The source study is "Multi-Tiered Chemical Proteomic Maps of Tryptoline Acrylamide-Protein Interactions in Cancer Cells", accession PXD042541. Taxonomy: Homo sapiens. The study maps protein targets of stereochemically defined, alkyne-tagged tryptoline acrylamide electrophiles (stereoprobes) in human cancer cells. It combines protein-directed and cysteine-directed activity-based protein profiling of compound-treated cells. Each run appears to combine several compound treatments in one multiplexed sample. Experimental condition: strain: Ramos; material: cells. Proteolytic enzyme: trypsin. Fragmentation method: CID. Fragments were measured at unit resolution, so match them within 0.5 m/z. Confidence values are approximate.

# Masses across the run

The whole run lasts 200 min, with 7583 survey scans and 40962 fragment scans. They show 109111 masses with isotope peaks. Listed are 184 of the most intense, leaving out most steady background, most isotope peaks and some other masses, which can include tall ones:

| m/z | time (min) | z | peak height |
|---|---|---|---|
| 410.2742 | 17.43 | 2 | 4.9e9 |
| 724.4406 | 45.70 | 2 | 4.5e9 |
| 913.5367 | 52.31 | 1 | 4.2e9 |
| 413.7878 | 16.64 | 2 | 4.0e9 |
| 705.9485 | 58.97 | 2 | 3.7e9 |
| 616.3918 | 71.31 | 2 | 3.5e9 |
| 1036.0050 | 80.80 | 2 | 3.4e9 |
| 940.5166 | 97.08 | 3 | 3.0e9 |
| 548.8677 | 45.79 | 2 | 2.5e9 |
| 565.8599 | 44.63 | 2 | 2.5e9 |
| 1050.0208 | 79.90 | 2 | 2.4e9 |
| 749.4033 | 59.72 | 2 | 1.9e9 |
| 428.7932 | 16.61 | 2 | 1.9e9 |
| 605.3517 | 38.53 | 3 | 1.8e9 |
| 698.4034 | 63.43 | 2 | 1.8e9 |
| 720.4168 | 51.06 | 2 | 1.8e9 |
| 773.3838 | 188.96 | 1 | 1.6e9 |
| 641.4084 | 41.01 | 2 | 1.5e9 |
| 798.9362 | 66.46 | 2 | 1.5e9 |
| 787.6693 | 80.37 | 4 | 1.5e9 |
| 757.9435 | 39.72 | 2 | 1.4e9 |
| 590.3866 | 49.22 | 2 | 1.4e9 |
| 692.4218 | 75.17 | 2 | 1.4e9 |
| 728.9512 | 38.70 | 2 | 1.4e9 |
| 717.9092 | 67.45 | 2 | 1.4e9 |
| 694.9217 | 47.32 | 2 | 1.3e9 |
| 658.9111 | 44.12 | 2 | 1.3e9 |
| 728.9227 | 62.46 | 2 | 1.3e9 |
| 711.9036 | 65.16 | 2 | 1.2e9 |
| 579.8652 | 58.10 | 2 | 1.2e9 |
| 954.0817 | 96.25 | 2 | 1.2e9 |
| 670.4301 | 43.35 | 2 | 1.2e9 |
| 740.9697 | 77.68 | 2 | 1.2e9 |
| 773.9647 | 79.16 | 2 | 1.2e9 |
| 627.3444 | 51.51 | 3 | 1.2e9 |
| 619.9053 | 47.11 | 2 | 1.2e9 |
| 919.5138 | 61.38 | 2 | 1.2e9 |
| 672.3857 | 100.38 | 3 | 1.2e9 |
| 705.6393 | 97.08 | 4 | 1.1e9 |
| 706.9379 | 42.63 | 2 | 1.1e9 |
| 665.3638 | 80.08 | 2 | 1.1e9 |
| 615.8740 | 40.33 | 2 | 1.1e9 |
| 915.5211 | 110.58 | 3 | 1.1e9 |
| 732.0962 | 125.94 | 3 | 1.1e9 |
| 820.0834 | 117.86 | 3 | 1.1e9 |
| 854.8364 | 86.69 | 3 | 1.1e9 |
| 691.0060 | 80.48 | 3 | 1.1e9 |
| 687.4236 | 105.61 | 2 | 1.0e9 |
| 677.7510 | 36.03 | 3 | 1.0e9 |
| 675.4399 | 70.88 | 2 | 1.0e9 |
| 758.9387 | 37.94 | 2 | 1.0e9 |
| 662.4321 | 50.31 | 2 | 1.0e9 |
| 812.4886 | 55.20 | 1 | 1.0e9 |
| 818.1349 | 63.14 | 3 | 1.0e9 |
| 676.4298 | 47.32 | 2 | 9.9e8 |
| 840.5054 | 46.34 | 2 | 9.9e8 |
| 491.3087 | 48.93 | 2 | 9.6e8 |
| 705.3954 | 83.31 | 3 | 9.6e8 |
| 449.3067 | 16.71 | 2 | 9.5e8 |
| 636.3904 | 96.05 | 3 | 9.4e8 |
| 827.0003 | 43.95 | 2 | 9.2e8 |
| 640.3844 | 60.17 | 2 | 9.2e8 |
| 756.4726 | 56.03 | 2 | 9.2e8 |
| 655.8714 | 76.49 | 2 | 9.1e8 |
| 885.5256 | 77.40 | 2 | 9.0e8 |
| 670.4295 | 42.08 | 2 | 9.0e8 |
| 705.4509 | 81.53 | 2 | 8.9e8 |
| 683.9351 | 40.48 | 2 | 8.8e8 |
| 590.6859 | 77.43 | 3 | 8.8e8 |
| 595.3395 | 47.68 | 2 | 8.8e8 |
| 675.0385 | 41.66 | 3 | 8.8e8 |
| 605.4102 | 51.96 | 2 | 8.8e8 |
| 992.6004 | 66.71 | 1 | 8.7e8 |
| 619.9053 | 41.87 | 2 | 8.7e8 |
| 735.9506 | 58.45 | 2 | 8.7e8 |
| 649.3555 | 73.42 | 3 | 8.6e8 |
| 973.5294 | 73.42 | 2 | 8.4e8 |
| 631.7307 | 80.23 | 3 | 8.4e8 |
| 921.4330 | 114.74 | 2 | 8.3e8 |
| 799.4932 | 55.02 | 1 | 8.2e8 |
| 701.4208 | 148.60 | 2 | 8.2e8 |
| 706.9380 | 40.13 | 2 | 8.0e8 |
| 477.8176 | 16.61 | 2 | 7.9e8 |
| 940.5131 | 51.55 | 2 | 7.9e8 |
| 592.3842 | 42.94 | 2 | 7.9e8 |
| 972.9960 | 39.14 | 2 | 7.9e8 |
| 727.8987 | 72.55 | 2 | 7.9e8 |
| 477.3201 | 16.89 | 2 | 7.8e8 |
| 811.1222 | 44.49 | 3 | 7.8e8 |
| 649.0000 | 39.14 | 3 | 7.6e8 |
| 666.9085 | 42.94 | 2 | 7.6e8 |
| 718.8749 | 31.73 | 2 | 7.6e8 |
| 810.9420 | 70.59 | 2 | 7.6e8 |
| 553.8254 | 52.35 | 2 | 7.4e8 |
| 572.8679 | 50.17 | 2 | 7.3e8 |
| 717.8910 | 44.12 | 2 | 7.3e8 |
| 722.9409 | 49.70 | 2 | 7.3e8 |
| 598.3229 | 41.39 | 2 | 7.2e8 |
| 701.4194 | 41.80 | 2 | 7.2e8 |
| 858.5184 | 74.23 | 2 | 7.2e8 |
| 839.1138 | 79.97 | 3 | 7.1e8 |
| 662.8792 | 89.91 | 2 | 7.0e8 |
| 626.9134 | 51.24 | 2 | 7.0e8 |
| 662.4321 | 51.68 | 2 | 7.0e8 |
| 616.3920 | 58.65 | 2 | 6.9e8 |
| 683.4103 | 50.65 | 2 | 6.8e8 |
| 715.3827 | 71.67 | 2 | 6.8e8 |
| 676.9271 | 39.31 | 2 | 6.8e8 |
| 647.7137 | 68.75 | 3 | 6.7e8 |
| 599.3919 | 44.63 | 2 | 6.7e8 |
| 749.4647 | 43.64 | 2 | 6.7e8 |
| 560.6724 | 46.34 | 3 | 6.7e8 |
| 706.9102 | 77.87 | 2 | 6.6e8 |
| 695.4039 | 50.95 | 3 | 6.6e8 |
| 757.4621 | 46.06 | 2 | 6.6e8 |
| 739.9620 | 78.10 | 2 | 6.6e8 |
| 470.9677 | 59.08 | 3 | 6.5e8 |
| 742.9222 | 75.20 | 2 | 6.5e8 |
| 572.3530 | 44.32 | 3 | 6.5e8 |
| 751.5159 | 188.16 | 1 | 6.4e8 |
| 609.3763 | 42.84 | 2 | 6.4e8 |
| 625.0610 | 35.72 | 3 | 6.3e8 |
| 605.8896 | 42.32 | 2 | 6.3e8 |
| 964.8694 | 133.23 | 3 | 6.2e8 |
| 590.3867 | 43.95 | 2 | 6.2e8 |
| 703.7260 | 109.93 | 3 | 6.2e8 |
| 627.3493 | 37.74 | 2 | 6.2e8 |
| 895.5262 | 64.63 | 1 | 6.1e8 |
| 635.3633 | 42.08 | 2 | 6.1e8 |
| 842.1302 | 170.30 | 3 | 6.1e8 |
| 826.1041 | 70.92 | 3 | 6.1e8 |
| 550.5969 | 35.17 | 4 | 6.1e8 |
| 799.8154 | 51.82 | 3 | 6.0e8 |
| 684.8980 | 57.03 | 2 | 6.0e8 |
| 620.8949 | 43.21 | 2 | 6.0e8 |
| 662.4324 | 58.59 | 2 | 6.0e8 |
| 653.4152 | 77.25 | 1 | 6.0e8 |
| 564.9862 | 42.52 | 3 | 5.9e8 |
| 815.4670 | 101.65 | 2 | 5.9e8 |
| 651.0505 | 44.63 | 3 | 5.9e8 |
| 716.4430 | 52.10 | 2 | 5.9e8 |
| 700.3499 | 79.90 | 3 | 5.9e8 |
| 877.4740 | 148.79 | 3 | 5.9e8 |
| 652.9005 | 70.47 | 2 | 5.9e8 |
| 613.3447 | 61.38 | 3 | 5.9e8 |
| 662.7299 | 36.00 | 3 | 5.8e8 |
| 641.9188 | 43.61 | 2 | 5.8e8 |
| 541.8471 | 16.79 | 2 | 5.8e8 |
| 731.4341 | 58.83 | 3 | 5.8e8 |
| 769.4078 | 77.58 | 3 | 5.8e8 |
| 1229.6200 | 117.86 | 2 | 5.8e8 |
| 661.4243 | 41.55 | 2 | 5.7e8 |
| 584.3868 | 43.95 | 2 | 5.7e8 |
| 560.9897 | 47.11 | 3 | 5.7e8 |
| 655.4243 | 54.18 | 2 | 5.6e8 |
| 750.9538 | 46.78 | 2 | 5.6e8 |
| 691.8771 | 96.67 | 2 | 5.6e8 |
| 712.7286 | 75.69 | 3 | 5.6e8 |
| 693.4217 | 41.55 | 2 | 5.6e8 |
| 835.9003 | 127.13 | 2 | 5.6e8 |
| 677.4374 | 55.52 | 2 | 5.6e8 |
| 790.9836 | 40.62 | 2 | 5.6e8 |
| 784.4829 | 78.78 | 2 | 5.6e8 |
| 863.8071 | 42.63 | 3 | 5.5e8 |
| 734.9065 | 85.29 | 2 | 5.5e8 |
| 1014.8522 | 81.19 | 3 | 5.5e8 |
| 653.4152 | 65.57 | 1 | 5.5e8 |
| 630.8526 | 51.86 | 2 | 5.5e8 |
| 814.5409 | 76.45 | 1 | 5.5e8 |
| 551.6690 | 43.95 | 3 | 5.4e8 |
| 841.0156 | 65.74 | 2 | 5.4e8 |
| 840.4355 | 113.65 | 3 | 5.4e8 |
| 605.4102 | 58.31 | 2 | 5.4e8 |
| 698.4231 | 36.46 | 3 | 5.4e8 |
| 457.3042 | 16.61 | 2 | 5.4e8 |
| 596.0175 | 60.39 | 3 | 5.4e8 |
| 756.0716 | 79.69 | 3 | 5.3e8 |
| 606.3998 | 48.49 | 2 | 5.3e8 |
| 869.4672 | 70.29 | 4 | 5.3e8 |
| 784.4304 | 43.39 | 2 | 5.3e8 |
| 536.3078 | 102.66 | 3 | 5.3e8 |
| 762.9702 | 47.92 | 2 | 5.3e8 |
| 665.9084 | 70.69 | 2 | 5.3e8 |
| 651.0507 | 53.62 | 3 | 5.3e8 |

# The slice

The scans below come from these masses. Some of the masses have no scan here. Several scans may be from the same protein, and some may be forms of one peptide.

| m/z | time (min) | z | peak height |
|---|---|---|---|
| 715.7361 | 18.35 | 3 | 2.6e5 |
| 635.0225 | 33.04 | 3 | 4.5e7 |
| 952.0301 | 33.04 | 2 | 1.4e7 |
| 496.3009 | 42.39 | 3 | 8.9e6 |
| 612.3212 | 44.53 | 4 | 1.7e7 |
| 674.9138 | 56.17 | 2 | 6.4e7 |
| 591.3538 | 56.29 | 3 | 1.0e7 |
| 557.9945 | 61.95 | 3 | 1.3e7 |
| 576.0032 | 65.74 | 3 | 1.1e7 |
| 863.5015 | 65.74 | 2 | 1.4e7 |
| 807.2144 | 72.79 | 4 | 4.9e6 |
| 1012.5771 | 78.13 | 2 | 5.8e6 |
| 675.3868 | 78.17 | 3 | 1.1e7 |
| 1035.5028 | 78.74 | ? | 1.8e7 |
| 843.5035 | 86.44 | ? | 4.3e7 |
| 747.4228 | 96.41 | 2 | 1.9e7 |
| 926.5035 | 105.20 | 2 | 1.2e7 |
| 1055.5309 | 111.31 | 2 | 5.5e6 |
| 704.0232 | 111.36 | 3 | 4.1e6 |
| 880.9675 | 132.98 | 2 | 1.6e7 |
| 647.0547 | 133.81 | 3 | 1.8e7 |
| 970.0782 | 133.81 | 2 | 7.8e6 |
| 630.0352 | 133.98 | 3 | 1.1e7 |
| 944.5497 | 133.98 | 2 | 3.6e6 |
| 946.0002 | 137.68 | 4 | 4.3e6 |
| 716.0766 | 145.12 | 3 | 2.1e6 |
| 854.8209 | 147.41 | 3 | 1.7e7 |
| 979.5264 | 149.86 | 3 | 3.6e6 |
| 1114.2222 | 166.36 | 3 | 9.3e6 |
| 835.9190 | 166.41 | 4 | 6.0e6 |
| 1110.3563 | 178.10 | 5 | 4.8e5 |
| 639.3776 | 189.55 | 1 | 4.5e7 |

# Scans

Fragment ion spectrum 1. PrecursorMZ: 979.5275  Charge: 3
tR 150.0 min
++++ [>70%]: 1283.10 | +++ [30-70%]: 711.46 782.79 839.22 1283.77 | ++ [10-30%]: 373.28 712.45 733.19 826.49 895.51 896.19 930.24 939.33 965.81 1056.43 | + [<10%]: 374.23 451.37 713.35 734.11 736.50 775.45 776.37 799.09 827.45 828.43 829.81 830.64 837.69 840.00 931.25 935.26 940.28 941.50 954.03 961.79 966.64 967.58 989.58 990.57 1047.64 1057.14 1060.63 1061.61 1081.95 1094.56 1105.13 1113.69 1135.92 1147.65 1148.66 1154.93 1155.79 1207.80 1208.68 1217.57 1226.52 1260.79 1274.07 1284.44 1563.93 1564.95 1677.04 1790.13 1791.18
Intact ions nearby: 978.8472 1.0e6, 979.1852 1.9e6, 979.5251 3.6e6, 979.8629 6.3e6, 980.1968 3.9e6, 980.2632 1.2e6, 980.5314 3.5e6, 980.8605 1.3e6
Candidates, best first:
#1 [TMTpro]-SGSVTTEQLQEVLLSAYDPQIPTR: almost certain, 99%
Peak assignments:
1283.10  b21²⁺
839.22  b13²⁺
782.79  b12²⁺
711.46  y6
895.51  b14²⁺
373.28  y3
826.49  y7
733.19  b11²⁺
1056.43  b17²⁺
965.81  b16-H2O²⁺
712.45  y6 13C
939.33  b15²⁺
930.24  b15-H2O²⁺
1147.65  y10
827.45  y7 13C
1060.63  y9
989.58  y8
990.57  y8 13C
1148.66  y10 13C
1061.61  y9 13C
374.23  y3 13C
1260.79  y11
1094.56  b8
1790.13  b14
1207.80  b9
1791.18  b14 13C
736.50  b5
1113.69  b18²⁺
1563.93  b12
1677.04  b13

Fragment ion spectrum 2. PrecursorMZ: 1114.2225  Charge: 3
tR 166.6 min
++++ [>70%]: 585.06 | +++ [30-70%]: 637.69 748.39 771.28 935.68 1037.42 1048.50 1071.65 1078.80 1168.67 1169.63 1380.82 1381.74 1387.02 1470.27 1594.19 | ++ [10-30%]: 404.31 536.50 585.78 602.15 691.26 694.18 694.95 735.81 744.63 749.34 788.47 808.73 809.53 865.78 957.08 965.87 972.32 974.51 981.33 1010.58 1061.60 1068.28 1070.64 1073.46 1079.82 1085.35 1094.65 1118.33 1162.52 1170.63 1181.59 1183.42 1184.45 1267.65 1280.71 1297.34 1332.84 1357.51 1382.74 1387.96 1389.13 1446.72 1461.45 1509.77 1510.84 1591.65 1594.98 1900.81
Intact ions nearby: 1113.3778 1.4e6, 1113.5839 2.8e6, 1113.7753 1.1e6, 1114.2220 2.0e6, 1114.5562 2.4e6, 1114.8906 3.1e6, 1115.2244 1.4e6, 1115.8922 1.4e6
Candidates, best first:
#1 [TMTpro]-NLQGLLQMAITAGSEEPDPPPEPMSEER: highly likely, 90%
Peak assignments:
585.06  y10²⁺
748.39  y6
1380.82  y12
1168.67  y10
637.69  b9²⁺
1387.02  b10
1071.65  y9
808.73  b13²⁺
602.15  b8²⁺
694.18  b10²⁺
1387.96  b10 13C
981.33  b16²⁺
691.26  y12²⁺
749.34  y6 13C
1297.34  b22²⁺
974.51  y8
536.50  y9²⁺ or b7²⁺
1509.77  y13
972.32  b16-H2O²⁺

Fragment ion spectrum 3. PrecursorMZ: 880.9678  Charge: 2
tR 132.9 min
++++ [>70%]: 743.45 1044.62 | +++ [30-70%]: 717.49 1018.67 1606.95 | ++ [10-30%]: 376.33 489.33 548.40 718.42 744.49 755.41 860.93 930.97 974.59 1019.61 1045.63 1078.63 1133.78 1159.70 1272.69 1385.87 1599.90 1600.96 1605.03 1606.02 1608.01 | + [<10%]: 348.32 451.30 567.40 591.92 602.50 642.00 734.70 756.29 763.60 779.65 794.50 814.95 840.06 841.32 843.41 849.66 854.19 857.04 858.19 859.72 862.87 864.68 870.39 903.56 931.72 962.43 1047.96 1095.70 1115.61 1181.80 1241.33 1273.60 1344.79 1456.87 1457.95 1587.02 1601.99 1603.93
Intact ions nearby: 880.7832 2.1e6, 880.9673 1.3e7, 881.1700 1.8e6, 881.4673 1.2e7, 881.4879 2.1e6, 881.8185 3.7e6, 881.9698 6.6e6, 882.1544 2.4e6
Candidates, best first:
#1 [TMTpro]-AILDWDYYIER: almost certain, 99%
Peak assignments:
743.45  y5
1044.62  y7
717.49  b4
1018.67  b6
1385.87  y10
1272.69  y9
376.33  b1
1159.70  y8
489.33  b2
1045.63  y7 13C
1019.61  b6 13C
744.49  y5 13C
718.42  b4 13C
602.50  b3
1344.79  b8
348.32  a1
1181.80  b7
1273.60  y9 13C
1587.02  b10
1457.95  b9
903.56  b5

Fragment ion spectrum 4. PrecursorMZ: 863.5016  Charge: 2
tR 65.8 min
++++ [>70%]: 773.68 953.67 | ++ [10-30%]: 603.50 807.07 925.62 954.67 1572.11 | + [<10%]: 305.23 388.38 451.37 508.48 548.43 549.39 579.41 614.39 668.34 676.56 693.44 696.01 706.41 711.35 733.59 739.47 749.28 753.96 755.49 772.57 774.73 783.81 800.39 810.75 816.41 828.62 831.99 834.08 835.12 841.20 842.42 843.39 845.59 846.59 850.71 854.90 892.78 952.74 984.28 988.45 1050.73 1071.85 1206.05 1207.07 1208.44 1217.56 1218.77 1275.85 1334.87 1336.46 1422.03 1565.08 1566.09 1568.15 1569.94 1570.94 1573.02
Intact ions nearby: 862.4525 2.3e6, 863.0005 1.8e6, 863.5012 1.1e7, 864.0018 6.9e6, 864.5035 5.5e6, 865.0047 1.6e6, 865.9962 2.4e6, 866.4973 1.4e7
Candidates, best first:
#1 [Acetyl]-AFMEK[TMTpro]PPAGK[TMTpro]: almost certain, 99%
Peak assignments:
773.68  y5
953.67  b5
603.50  y6²⁺
954.67  b5 13C
925.62  a5
807.07  y9²⁺
733.59  y8²⁺
676.56  y4
508.48  y2
774.73  y5 13C
451.37  y1
1050.73  b6
1218.77  b8
1206.05  y6
1275.85  b9
579.41  y3
1207.07  y6 13C

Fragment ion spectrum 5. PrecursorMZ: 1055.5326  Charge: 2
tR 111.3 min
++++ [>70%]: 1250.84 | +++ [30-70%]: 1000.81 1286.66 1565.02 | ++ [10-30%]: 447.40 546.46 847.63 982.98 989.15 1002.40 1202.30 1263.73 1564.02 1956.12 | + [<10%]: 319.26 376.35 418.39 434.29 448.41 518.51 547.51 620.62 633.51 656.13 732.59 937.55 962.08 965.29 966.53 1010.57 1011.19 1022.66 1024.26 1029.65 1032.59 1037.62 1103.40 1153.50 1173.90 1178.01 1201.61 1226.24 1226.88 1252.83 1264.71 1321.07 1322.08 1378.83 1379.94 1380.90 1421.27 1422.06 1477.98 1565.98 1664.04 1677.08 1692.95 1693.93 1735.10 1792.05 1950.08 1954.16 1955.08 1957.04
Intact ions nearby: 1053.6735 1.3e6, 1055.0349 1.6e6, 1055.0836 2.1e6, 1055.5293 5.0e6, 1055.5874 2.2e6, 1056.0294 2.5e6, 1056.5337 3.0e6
Candidates, best first:
#1 [TMTpro]-LGSAVDYYFIQDDGSR: almost certain, 99%
Peak assignments:
1263.73  y10
847.63  b6
447.40  a2
1173.90  b8
1792.05  b13
1692.95  y15
1378.83  y11
1264.71  y10 13C
1677.08  b12
434.29  y4
319.26  y3
732.59  b5
633.51  b4
418.39  b1
1693.93  y15 13C
937.55  y8
1379.94  y11 13C

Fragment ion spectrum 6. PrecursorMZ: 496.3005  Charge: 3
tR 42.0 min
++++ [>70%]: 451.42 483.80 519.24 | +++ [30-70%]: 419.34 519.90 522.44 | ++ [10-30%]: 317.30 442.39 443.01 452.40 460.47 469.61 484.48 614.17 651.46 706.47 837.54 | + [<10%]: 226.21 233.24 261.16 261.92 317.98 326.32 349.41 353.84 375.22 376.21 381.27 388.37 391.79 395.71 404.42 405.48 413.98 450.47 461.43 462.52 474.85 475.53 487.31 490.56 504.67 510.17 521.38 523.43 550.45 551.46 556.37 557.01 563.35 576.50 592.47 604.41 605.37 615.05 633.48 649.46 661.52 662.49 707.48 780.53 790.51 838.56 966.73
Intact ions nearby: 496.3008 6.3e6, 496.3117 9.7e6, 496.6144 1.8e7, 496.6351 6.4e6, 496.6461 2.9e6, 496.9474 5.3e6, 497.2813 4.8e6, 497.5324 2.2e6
Candidates, best first:
#1 [TMTpro]-M[Oxidation]AALESLK[TMTpro]: about even, 55%
#2 [TMTpro]-VASVEM[Oxidation]VK[TMTpro]: less likely, 25%
Peak assignments, taking the likeliest candidate:
451.42  y1
519.24  b7²⁺
651.46  y3
633.48  y3-H2O
780.53  y4

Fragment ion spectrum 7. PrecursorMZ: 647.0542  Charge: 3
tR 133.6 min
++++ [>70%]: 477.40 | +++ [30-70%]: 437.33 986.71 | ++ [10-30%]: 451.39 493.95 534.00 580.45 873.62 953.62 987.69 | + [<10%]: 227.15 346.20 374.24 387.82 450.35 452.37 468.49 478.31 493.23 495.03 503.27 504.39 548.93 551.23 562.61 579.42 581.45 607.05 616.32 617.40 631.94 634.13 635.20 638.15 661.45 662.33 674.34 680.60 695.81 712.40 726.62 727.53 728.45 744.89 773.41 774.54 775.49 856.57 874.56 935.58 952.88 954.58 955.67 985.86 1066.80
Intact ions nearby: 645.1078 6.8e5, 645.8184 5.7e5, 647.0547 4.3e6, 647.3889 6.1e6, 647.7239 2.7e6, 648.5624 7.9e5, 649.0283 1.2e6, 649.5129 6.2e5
Candidates, best first:
#1 [TMTpro]-ELNIVLPEFEK[TMTpro]: almost certain, 99%
Peak assignments:
477.40  y5²⁺
986.71  b6
437.33  b5²⁺
953.62  y5
493.95  b6²⁺
451.39  y1
534.00  y6²⁺
580.45  y2
987.69  b6 13C
873.62  b5
680.60  b9²⁺
387.82  b4²⁺
954.58  y5 13C
727.53  y3
468.49  y5-H2O²⁺
774.54  b4
581.45  y2 13C
607.05  b8²⁺
874.56  b5 13C
661.45  b3
775.49  b4 13C
452.37  y1 13C
728.45  y3 13C
662.33  b3 13C

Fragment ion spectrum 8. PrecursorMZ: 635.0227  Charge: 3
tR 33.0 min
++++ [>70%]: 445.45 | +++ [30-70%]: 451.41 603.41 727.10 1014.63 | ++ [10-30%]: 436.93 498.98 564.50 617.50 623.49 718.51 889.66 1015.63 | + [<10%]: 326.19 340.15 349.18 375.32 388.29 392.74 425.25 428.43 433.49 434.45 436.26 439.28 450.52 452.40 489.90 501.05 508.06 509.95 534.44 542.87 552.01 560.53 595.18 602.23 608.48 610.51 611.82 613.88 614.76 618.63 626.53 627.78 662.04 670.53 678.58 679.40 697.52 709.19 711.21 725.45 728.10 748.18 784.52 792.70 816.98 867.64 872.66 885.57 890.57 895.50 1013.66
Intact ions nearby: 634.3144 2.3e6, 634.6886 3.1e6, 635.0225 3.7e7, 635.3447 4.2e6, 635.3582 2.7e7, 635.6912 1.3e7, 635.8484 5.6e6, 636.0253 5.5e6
Candidates, best first:
#1 [TMTpro]-QTYSTEPNNLK[TMTpro]: almost certain, 99%
Peak assignments:
445.45  y5²⁺
727.10  b10²⁺
451.41  y1
1014.63  b6
603.41  y8²⁺
498.98  b6-H2O²⁺
889.66  y5
1015.63  b6 13C
564.50  y2
670.53  b9²⁺
784.52  b4
697.52  b3
885.57  b5
890.57  y5 13C
678.58  y3
509.95  y6²⁺
872.66  y5-NH3
452.40  y1 13C
560.53  y7²⁺
792.70  y4
679.40  y3 13C

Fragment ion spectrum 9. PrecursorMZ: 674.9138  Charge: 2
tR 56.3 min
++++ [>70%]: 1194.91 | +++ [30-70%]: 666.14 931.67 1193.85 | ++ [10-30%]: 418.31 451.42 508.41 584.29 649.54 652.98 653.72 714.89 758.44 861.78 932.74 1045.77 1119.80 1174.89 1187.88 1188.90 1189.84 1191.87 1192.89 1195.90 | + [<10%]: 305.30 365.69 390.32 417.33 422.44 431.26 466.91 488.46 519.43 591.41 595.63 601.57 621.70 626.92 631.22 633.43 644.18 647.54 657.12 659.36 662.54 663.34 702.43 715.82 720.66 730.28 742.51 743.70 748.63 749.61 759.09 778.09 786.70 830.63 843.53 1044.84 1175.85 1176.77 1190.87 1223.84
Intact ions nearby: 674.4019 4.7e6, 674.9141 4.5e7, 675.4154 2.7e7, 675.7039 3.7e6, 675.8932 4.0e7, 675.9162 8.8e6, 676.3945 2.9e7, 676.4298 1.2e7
Candidates, best first:
#1 [TMTpro]-LTQTLAIER: almost certain, 99%
Peak assignments:
931.67  y8
666.14  precursor-H2O²⁺
932.74  b6
1174.89  b8
418.31  b1
861.78  b5
1045.77  b7
748.63  b4
647.54  b3
830.63  y7
488.46  y4
417.33  y3
519.43  b2
720.66  a4
601.57  y5
1175.85  b8 13C
749.61  b4 13C

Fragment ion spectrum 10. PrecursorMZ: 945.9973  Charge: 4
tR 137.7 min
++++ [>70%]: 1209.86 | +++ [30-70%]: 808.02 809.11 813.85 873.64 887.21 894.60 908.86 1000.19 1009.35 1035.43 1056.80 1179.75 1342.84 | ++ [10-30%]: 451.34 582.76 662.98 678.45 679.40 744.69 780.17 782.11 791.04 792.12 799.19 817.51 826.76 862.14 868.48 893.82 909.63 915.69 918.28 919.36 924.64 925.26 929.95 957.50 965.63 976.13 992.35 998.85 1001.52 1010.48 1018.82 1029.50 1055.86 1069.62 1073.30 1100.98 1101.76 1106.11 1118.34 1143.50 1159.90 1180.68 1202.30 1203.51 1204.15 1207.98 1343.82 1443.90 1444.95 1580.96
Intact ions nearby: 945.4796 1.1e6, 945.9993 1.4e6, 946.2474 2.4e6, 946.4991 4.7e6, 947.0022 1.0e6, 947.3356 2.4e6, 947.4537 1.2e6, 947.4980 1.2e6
Candidates, best first:
#1 [TMTpro]-K[TMTpro]IESEEYEEALSLAHTYGLDTDLVYQR: almost certain, 99%
Peak assignments:
1035.43  b22³⁺
813.85  b16³⁺ or y21-H2O³⁺
1056.80  b13-H2O²⁺
1009.35  b12²⁺ or y8
873.64  b9²⁺
894.60  y7
1342.84  y11
887.21  b18³⁺
1179.75  y10
965.63  b11²⁺
678.45  y5
662.98  b6²⁺
1343.82  y11 13C
1073.30  b23³⁺
1443.90  y12
925.26  b19³⁺
868.48  b17³⁺
791.04  y13²⁺
826.76  y14²⁺
744.69  b7²⁺
1018.82  y18²⁺
1180.68  y10 13C
679.40  y5 13C
1444.95  y12 13C
1580.96  y13

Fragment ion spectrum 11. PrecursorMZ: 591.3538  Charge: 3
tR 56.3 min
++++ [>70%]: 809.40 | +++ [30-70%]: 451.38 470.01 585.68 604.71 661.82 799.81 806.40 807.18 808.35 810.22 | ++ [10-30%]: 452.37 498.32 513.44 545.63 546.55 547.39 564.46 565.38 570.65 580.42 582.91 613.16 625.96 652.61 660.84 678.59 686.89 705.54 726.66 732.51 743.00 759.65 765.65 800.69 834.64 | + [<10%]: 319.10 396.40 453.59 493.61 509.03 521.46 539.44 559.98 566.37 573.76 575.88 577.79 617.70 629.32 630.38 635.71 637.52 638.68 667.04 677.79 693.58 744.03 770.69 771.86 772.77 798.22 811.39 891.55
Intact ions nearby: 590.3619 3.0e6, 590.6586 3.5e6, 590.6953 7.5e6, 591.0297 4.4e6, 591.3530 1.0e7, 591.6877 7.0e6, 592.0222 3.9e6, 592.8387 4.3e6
Candidates, best first:
#1 [TMTpro]-LESAEGVLRPGAIR: almost certain, 99%
Peak assignments:
470.01  y9²⁺
799.81  b13²⁺
585.68  precursor-H2O³⁺
743.00  b12²⁺
513.44  y5
834.64  b5
705.54  b4
891.55  b6
630.38  b9²⁺

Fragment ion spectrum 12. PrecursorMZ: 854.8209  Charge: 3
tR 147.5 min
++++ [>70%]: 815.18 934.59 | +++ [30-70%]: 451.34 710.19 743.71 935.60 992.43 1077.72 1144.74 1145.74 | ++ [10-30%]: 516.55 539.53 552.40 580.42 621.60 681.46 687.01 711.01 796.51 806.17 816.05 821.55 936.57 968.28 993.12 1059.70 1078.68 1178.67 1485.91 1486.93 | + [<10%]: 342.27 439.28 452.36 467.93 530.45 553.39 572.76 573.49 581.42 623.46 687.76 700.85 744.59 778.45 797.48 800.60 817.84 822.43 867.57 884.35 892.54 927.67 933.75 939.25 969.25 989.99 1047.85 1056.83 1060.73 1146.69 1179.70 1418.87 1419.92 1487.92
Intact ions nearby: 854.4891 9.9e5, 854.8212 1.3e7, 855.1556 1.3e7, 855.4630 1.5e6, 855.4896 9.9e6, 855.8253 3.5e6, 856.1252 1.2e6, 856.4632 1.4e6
Candidates, best first:
#1 [TMTpro]-QSATEIPLPMLPLADTEK[TMTpro]: almost certain, 99%
Peak assignments:
934.59  b6
815.18  y12²⁺
935.60  b6 13C
1144.74  b8
1077.72  y7
710.19  y10²⁺
743.71  b11²⁺
451.34  y1
1145.74  b8 13C
992.43  b16²⁺
1078.68  y7 13C
539.53  y7²⁺
687.01  b10²⁺
796.51  y4
580.42  y2
1485.91  b11
821.55  b5
1486.93  b11 13C
681.46  y3
516.55  b7²⁺
806.17  y12-H2O²⁺
621.60  b9²⁺
1059.70  y7-H2O
884.35  b14²⁺
1056.83  b17²⁺ or y17-H2O²⁺
797.48  y4 13C
867.57  y5
778.45  y4-H2O
1418.87  y10
1419.92  y10 13C
467.93  b6²⁺
822.43  b5 13C
581.42  y2 13C
452.36  y1 13C
573.49  b3-H2O
1047.85  b17-H2O²⁺

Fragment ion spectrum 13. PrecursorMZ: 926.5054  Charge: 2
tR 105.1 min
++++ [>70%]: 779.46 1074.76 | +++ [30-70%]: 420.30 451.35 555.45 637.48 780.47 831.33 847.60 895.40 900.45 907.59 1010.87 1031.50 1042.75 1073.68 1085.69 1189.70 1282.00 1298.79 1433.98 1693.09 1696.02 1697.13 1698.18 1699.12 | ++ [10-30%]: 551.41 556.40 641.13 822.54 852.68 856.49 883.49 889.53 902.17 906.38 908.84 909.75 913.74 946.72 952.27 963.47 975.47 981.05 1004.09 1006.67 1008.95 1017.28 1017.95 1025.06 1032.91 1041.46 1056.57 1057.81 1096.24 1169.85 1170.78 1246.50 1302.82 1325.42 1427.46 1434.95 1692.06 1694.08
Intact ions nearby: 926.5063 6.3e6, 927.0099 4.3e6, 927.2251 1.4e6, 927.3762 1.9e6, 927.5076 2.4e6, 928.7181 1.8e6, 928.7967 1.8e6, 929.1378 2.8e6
Candidates, best first:
#1 [TMTpro]-DMLDQVYQPLAVR: about even, 50%
Peak assignments:
779.46  b4
1073.68  y9
420.30  b1
907.59  b5
555.45  y5
889.53  b5-H2O
1006.67  b6
1056.57  y9-NH3
551.41  b2

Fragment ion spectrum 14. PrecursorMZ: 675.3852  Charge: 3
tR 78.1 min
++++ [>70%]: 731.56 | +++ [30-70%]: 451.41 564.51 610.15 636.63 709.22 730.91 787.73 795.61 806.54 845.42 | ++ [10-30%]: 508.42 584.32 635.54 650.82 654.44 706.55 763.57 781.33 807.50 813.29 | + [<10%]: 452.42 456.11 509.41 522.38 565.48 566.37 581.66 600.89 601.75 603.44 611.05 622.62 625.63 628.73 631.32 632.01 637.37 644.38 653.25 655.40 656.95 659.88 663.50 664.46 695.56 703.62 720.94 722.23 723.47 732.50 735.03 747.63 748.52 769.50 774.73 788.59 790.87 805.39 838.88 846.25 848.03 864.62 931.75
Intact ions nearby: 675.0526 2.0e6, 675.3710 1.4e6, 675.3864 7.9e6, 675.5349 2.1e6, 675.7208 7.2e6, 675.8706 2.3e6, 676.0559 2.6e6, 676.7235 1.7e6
Candidates, best first:
#1 [TMTpro]-ADALMPQETQALK[TMTpro]: almost certain, 99%
Peak assignments:
730.91  b11²⁺
451.41  y1
787.73  b12²⁺
806.54  b5
610.15  y8²⁺
564.51  y2
763.57  y4
635.54  y3
807.50  b5 13C
565.48  y2 13C
864.62  y5

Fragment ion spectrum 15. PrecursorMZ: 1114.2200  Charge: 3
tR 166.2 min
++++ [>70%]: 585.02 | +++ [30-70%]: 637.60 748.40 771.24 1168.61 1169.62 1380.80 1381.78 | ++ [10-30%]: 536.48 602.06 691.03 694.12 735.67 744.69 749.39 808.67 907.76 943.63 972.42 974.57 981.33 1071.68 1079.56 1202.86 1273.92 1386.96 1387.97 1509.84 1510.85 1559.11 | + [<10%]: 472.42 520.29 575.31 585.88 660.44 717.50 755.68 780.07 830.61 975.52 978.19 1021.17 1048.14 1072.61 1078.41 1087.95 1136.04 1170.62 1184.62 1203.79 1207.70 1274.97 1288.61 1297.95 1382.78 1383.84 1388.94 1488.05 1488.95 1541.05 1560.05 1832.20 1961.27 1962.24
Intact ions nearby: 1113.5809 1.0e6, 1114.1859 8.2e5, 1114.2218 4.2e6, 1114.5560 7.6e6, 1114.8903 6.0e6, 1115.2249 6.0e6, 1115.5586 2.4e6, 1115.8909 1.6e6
The same precursor as scan 2 and at about the same time. The peaks in common include that scan's b16²⁺, y6, y8, y10, y10²⁺, y12, y12²⁺ and y13.
Candidates, best first:
#1 [TMTpro]-NLQGLLQMAITAGSEEPDPPPEPMSEER: almost certain, 99%
Peak assignments:
585.02  y10²⁺
1168.61  y10
1380.80  y12
748.40  y6
1169.62  y10 13C
1381.78  y12 13C
637.60  b9²⁺
1386.96  b10
808.67  b13²⁺
602.06  b8²⁺
1071.68  y9 or b7
1387.97  b10 13C
694.12  b10²⁺
691.03  y12²⁺
1509.84  y13
972.42  b16-H2O²⁺
536.48  y9²⁺ or b7²⁺
1510.85  y13 13C
744.69  b11²⁺
974.57  y8
1202.86  b8
1273.92  b9
981.33  b16²⁺
749.39  y6 13C
1559.11  b12
907.76  b15-H2O²⁺
943.63  b6
1961.27  b16
830.61  b5
1078.41  b18-H2O²⁺
1274.97  b9 13C
755.68  y13²⁺
1560.05  b12 13C
1962.24  b16 13C
1488.05  b11
520.29  y4
1541.05  b12-H2O
1203.79  b8 13C
978.19  y18²⁺
1488.95  b11 13C
717.50  b4
975.52  y8 13C
1832.20  b15
660.44  b3

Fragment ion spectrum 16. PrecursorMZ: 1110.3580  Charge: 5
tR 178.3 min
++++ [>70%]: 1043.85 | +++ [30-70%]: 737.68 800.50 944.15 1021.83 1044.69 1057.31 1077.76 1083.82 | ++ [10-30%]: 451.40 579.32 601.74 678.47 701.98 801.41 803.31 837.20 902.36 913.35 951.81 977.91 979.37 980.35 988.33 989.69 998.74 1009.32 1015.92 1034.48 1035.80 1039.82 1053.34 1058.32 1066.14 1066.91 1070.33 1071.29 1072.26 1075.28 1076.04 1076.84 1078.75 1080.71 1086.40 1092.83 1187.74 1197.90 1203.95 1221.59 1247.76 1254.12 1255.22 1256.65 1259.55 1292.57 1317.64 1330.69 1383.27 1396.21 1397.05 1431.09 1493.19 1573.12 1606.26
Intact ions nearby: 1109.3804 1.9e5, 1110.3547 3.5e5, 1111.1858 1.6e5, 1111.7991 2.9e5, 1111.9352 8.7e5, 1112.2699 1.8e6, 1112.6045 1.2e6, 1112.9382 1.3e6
Candidates, best first: unknown

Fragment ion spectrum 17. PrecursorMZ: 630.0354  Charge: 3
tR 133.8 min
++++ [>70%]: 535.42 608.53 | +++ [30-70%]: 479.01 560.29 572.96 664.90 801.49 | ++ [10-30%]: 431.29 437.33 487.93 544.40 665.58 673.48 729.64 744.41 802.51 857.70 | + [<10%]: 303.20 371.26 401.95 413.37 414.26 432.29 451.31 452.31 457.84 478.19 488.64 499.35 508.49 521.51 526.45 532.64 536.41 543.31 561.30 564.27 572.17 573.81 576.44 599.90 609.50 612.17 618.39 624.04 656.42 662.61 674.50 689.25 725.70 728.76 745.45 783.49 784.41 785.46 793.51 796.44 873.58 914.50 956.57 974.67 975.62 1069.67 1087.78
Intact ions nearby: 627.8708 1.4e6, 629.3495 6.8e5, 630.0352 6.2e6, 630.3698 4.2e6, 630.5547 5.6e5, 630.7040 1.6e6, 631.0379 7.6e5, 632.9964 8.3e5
Candidates, best first:
#1 [TMTpro]-LAAELATLGALEQQR: almost certain, 99%
Peak assignments:
608.53  b10²⁺
572.96  b9²⁺
801.49  y7
664.90  y12²⁺ or b11²⁺
479.01  b7-H2O²⁺
560.29  y4
431.29  y3
729.64  b12²⁺
487.93  b7²⁺
673.48  y5
437.33  b6²⁺
744.41  y6
857.70  b14²⁺
303.20  y2
956.57  b7-H2O
561.30  y4 13C
457.84  y8²⁺
873.58  b6
508.49  y9²⁺
432.29  y3 13C
914.50  y8
1087.78  b8
793.51  b13²⁺
745.45  y6 13C
974.67  b7
674.50  y5 13C

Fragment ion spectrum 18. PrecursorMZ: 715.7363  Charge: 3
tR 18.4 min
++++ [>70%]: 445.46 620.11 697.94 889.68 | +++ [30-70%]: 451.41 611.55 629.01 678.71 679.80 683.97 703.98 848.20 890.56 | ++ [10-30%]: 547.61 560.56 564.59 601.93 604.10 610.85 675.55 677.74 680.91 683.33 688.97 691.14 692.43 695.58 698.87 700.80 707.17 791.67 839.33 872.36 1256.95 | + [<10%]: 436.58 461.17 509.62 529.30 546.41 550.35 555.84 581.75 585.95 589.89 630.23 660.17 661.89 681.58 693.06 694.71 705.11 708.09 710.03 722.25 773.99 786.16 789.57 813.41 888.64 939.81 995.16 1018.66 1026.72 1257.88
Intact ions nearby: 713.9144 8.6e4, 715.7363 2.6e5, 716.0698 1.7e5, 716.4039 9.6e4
Against scan 8, the neutral mass is about 242.14 Da heavier. Shared peaks include that scan's y1, y3, y5, y5²⁺ and y7²⁺. Moved by the same mass, divided by the ion's charge: that scan's b3 to 939.81 (b5 here), b4 to 1026.72 (b6 here), b6 to 1256.95 (b8 here), b10²⁺ to 848.20 (b12²⁺ here).
Candidates, best first:
#1 NK[TMTpro]QTYSTEPNNLK[TMTpro]: almost certain, 99%
Peak assignments:
889.68  y5
445.46  y5²⁺
620.11  b8-H2O²⁺
629.01  b8²⁺
451.41  y1
848.20  b12²⁺
890.56  y5 13C
678.71  y3
564.59  y2 or b7²⁺
1256.95  b8
839.33  b12-H2O²⁺
547.61  b2 or y2-NH3
604.10  y8²⁺
677.74  b9²⁺
675.55  b3
560.56  y7²⁺
1018.66  y6
1257.88  b8 13C
939.81  b5
710.03  precursor-H2O³⁺
1026.72  b6

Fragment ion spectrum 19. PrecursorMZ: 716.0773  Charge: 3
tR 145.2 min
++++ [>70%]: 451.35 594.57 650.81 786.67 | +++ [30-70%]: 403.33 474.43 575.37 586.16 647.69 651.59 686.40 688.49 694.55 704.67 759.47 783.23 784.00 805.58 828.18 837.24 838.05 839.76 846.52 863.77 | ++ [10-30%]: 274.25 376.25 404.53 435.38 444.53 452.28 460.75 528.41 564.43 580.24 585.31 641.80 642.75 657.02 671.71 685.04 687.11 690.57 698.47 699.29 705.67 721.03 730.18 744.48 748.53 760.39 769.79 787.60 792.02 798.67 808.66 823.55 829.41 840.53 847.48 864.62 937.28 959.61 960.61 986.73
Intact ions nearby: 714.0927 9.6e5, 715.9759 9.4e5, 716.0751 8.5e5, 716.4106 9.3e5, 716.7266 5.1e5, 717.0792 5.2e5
Candidates, best first:
#1 [TMTpro]-APLSTLNGEISALTAEVR: almost certain, 99%
Peak assignments:
650.81  b10²⁺
594.57  b9²⁺
786.67  b13²⁺
837.24  b14²⁺
863.77  b15-H2O²⁺
688.49  y6
846.52  y8
474.43  y4
575.37  y5
759.47  y7
694.55  b11²⁺
828.18  b14-H2O²⁺
403.33  y3
959.61  y9
986.73  b17²⁺
937.28  b16²⁺
376.25  b1
847.48  y8 13C
687.11  y13²⁺
721.03  b12-H2O²⁺
960.61  y9 13C
730.18  b12²⁺
274.25  y2
760.39  y7 13C

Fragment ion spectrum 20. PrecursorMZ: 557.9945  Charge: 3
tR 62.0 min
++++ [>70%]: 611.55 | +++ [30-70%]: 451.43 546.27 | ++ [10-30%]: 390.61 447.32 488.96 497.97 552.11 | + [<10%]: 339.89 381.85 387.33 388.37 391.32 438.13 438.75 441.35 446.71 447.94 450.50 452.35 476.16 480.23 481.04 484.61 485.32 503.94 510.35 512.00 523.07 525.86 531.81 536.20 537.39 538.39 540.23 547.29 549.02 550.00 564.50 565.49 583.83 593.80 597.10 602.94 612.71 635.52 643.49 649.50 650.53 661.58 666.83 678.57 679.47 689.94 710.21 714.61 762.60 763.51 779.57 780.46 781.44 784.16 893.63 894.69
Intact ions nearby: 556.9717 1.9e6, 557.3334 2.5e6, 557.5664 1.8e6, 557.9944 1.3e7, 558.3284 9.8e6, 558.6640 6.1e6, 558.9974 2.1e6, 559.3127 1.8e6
Candidates, best first:
#1 [TMTpro]-ESQMLTNLK[TMTpro]: almost certain, 99%
Peak assignments:
611.55  b8²⁺
451.43  y1
497.97  b6²⁺
488.96  b6-H2O²⁺
390.61  y4²⁺ or b4²⁺
552.11  precursor-H2O³⁺
780.46  b4
564.50  y2
762.60  y4-NH3
678.57  y3
452.35  y1 13C
893.63  b5
779.57  y4
649.50  b3
565.49  y2 13C
781.44  b4 13C
679.47  y3 13C
894.69  b5 13C
763.51  y4-NH3 13C

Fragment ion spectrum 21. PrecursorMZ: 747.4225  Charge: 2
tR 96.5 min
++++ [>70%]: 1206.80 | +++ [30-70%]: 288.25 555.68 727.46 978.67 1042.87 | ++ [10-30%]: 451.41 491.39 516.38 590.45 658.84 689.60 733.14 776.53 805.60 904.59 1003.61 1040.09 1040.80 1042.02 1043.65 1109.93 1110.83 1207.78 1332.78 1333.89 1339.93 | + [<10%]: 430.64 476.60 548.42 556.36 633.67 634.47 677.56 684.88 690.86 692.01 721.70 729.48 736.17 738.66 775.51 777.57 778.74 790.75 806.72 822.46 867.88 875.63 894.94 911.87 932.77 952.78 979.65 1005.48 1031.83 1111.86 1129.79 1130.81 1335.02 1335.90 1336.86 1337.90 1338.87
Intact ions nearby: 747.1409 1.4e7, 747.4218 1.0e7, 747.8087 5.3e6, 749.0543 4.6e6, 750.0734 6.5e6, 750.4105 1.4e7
Candidates, best first:
#1 [TMTpro]-WVVSSDLDLR: almost certain, 99%
Peak assignments:
1206.80  b8
288.25  y2
978.67  b6
516.38  y4
1003.61  y9
689.60  b3
491.39  b1
590.45  b2
1207.78  b8 13C
904.59  y8
805.60  y7
776.53  b4
979.65  b6 13C
806.72  y7 13C
738.66  precursor-H2O²⁺

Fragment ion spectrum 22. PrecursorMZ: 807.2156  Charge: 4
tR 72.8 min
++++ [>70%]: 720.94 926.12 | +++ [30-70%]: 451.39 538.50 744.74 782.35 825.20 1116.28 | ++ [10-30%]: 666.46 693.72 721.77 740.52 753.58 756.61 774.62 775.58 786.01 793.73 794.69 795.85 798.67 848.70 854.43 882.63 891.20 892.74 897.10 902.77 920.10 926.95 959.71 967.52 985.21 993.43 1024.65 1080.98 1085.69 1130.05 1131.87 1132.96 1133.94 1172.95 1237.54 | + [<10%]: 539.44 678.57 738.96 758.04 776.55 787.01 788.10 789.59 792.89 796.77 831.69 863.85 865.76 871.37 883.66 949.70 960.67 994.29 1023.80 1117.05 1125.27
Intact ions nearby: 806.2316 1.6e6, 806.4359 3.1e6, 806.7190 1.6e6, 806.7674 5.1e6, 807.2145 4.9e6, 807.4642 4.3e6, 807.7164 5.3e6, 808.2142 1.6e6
Candidates, best first:
#1 [TMTpro]-TGPLSAQPSVEK[TMTpro]ENLAIESQSK[TMTpro]: almost certain, 99%
Peak assignments:
538.50  y2
451.39  y1
1116.28  b16²⁺
1080.98  b15²⁺
1172.95  b17²⁺
959.71  b7
753.58  y4
666.46  y3
1237.54  b18²⁺
882.63  y5
902.77  b12²⁺
1085.69  y14²⁺
539.44  y2 13C
831.69  b6
960.67  b7 13C
883.66  y5 13C

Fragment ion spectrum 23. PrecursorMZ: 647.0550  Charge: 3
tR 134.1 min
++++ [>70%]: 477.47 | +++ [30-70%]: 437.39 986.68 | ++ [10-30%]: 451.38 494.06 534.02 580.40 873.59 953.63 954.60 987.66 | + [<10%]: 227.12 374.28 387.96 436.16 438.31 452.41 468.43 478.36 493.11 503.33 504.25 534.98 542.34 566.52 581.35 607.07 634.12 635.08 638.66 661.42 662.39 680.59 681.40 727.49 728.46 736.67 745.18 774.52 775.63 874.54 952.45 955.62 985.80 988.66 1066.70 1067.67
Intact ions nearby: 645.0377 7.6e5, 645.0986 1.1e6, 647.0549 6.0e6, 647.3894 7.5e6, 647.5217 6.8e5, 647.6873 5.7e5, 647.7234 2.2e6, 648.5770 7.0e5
The same precursor as scan 7 and at about the same time. Recurring here: scan 7's b8²⁺, b9²⁺, y1, y2, y3, y5, y5²⁺ and y6²⁺.
Candidates, best first:
#1 [TMTpro]-ELNIVLPEFEK[TMTpro]: almost certain, 99%
Peak assignments:
477.47  y5²⁺
986.68  b6
437.39  b5²⁺
953.63  y5
494.06  b6²⁺
987.66  b6 13C
580.40  y2
451.38  y1
534.02  y6²⁺
954.60  y5 13C
873.59  b5
680.59  b9²⁺
727.49  y3
874.54  b5 13C
774.52  b4
607.07  b8²⁺
581.35  y2 13C
468.43  y5-H2O²⁺
452.41  y1 13C
661.42  b3
775.63  b4 13C
728.46  y3 13C

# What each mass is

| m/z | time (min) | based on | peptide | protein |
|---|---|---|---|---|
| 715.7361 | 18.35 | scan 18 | NK[TMTpro]QTYSTEPNNLK[TMTpro] | RPL28 |
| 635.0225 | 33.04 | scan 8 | [TMTpro]-QTYSTEPNNLK[TMTpro] | RPL28 |
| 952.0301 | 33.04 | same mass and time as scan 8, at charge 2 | [TMTpro]-QTYSTEPNNLK[TMTpro] | RPL28 |
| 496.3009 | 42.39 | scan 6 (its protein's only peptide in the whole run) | [TMTpro]-M[Oxidation]AALESLK[TMTpro] (uncertain) | MYOM1, if the peptide is right (rests on one peptide) |
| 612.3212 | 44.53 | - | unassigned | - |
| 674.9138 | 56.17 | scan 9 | [TMTpro]-LTQTLAIER | SEPTIN1 |
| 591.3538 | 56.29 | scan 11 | [TMTpro]-LESAEGVLRPGAIR | POLE |
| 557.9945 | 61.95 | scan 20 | [TMTpro]-ESQMLTNLK[TMTpro] | CENPU |
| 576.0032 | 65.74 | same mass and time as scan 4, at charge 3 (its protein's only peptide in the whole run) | [Acetyl]-AFMEK[TMTpro]PPAGK[TMTpro] | PXK (rests on one peptide) |
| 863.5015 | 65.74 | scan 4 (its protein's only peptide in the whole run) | [Acetyl]-AFMEK[TMTpro]PPAGK[TMTpro] | PXK (rests on one peptide) |
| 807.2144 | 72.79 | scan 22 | [TMTpro]-TGPLSAQPSVEK[TMTpro]ENLAIESQSK[TMTpro] | CENPU |
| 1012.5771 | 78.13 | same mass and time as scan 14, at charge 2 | [TMTpro]-ADALMPQETQALK[TMTpro] | SEPTIN1 |
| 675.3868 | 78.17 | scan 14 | [TMTpro]-ADALMPQETQALK[TMTpro] | SEPTIN1 |
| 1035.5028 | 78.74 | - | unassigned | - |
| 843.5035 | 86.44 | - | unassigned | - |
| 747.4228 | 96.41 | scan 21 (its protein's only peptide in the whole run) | [TMTpro]-WVVSSDLDLR | FBXO9 (rests on one peptide) |
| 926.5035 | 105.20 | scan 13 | [TMTpro]-DMLDQVYQPLAVR (only a guess) | TANGO6, if the peptide is right |
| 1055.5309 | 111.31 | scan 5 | [TMTpro]-LGSAVDYYFIQDDGSR | POLE |
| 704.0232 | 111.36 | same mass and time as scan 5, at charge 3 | [TMTpro]-LGSAVDYYFIQDDGSR | POLE |
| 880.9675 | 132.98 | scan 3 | [TMTpro]-AILDWDYYIER | POLE |
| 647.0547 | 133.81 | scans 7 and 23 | [TMTpro]-ELNIVLPEFEK[TMTpro] | CENPU |
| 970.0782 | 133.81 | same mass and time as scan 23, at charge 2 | [TMTpro]-ELNIVLPEFEK[TMTpro] | CENPU |
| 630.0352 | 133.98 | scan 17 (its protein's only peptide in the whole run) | [TMTpro]-LAAELATLGALEQQR | FAM98C (rests on one peptide) |
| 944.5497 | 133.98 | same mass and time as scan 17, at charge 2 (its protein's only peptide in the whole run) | [TMTpro]-LAAELATLGALEQQR | FAM98C (rests on one peptide) |
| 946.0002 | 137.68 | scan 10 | [TMTpro]-K[TMTpro]IESEEYEEALSLAHTYGLDTDLVYQR | NBAS |
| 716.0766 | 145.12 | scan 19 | [TMTpro]-APLSTLNGEISALTAEVR | a variant or close relative of ID1 |
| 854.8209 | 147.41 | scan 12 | [TMTpro]-QSATEIPLPMLPLADTEK[TMTpro] | SEPTIN1 |
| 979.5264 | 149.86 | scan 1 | [TMTpro]-SGSVTTEQLQEVLLSAYDPQIPTR | TANGO6 |
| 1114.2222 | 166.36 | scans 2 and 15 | [TMTpro]-NLQGLLQMAITAGSEEPDPPPEPMSEER | HSPBP1 |
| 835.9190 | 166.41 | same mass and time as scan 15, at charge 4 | [TMTpro]-NLQGLLQMAITAGSEEPDPPPEPMSEER | HSPBP1 |
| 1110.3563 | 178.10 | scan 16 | unassigned | - |
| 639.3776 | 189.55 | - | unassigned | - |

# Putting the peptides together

- Scans 3, 5 and 11: 3 peptides of DNA polymerase epsilon catalytic subunit A (POLE, Q07864). These scans cover residues 78-93, 1126-1136 and 1295-1308 of its 2286 residues.
- Scans 7, 20, 22 and 23: 3 peptides of Centromere protein U (CENPU, Q71F23). These scans cover residues 186-207, 250-260 and 295-303 of its 418 residues.
- Scans 8 and 18: 2 peptides of Large ribosomal subunit protein eL28 (RPL28, P46779). These scans cover residues 21-33 of its 137 residues.
- Scans 9, 12 and 14: 3 peptides of Septin-1 (SEPTIN1, Q8WYJ6). These scans cover residues 68-76, 177-189 and 319-336 of its 372 residues.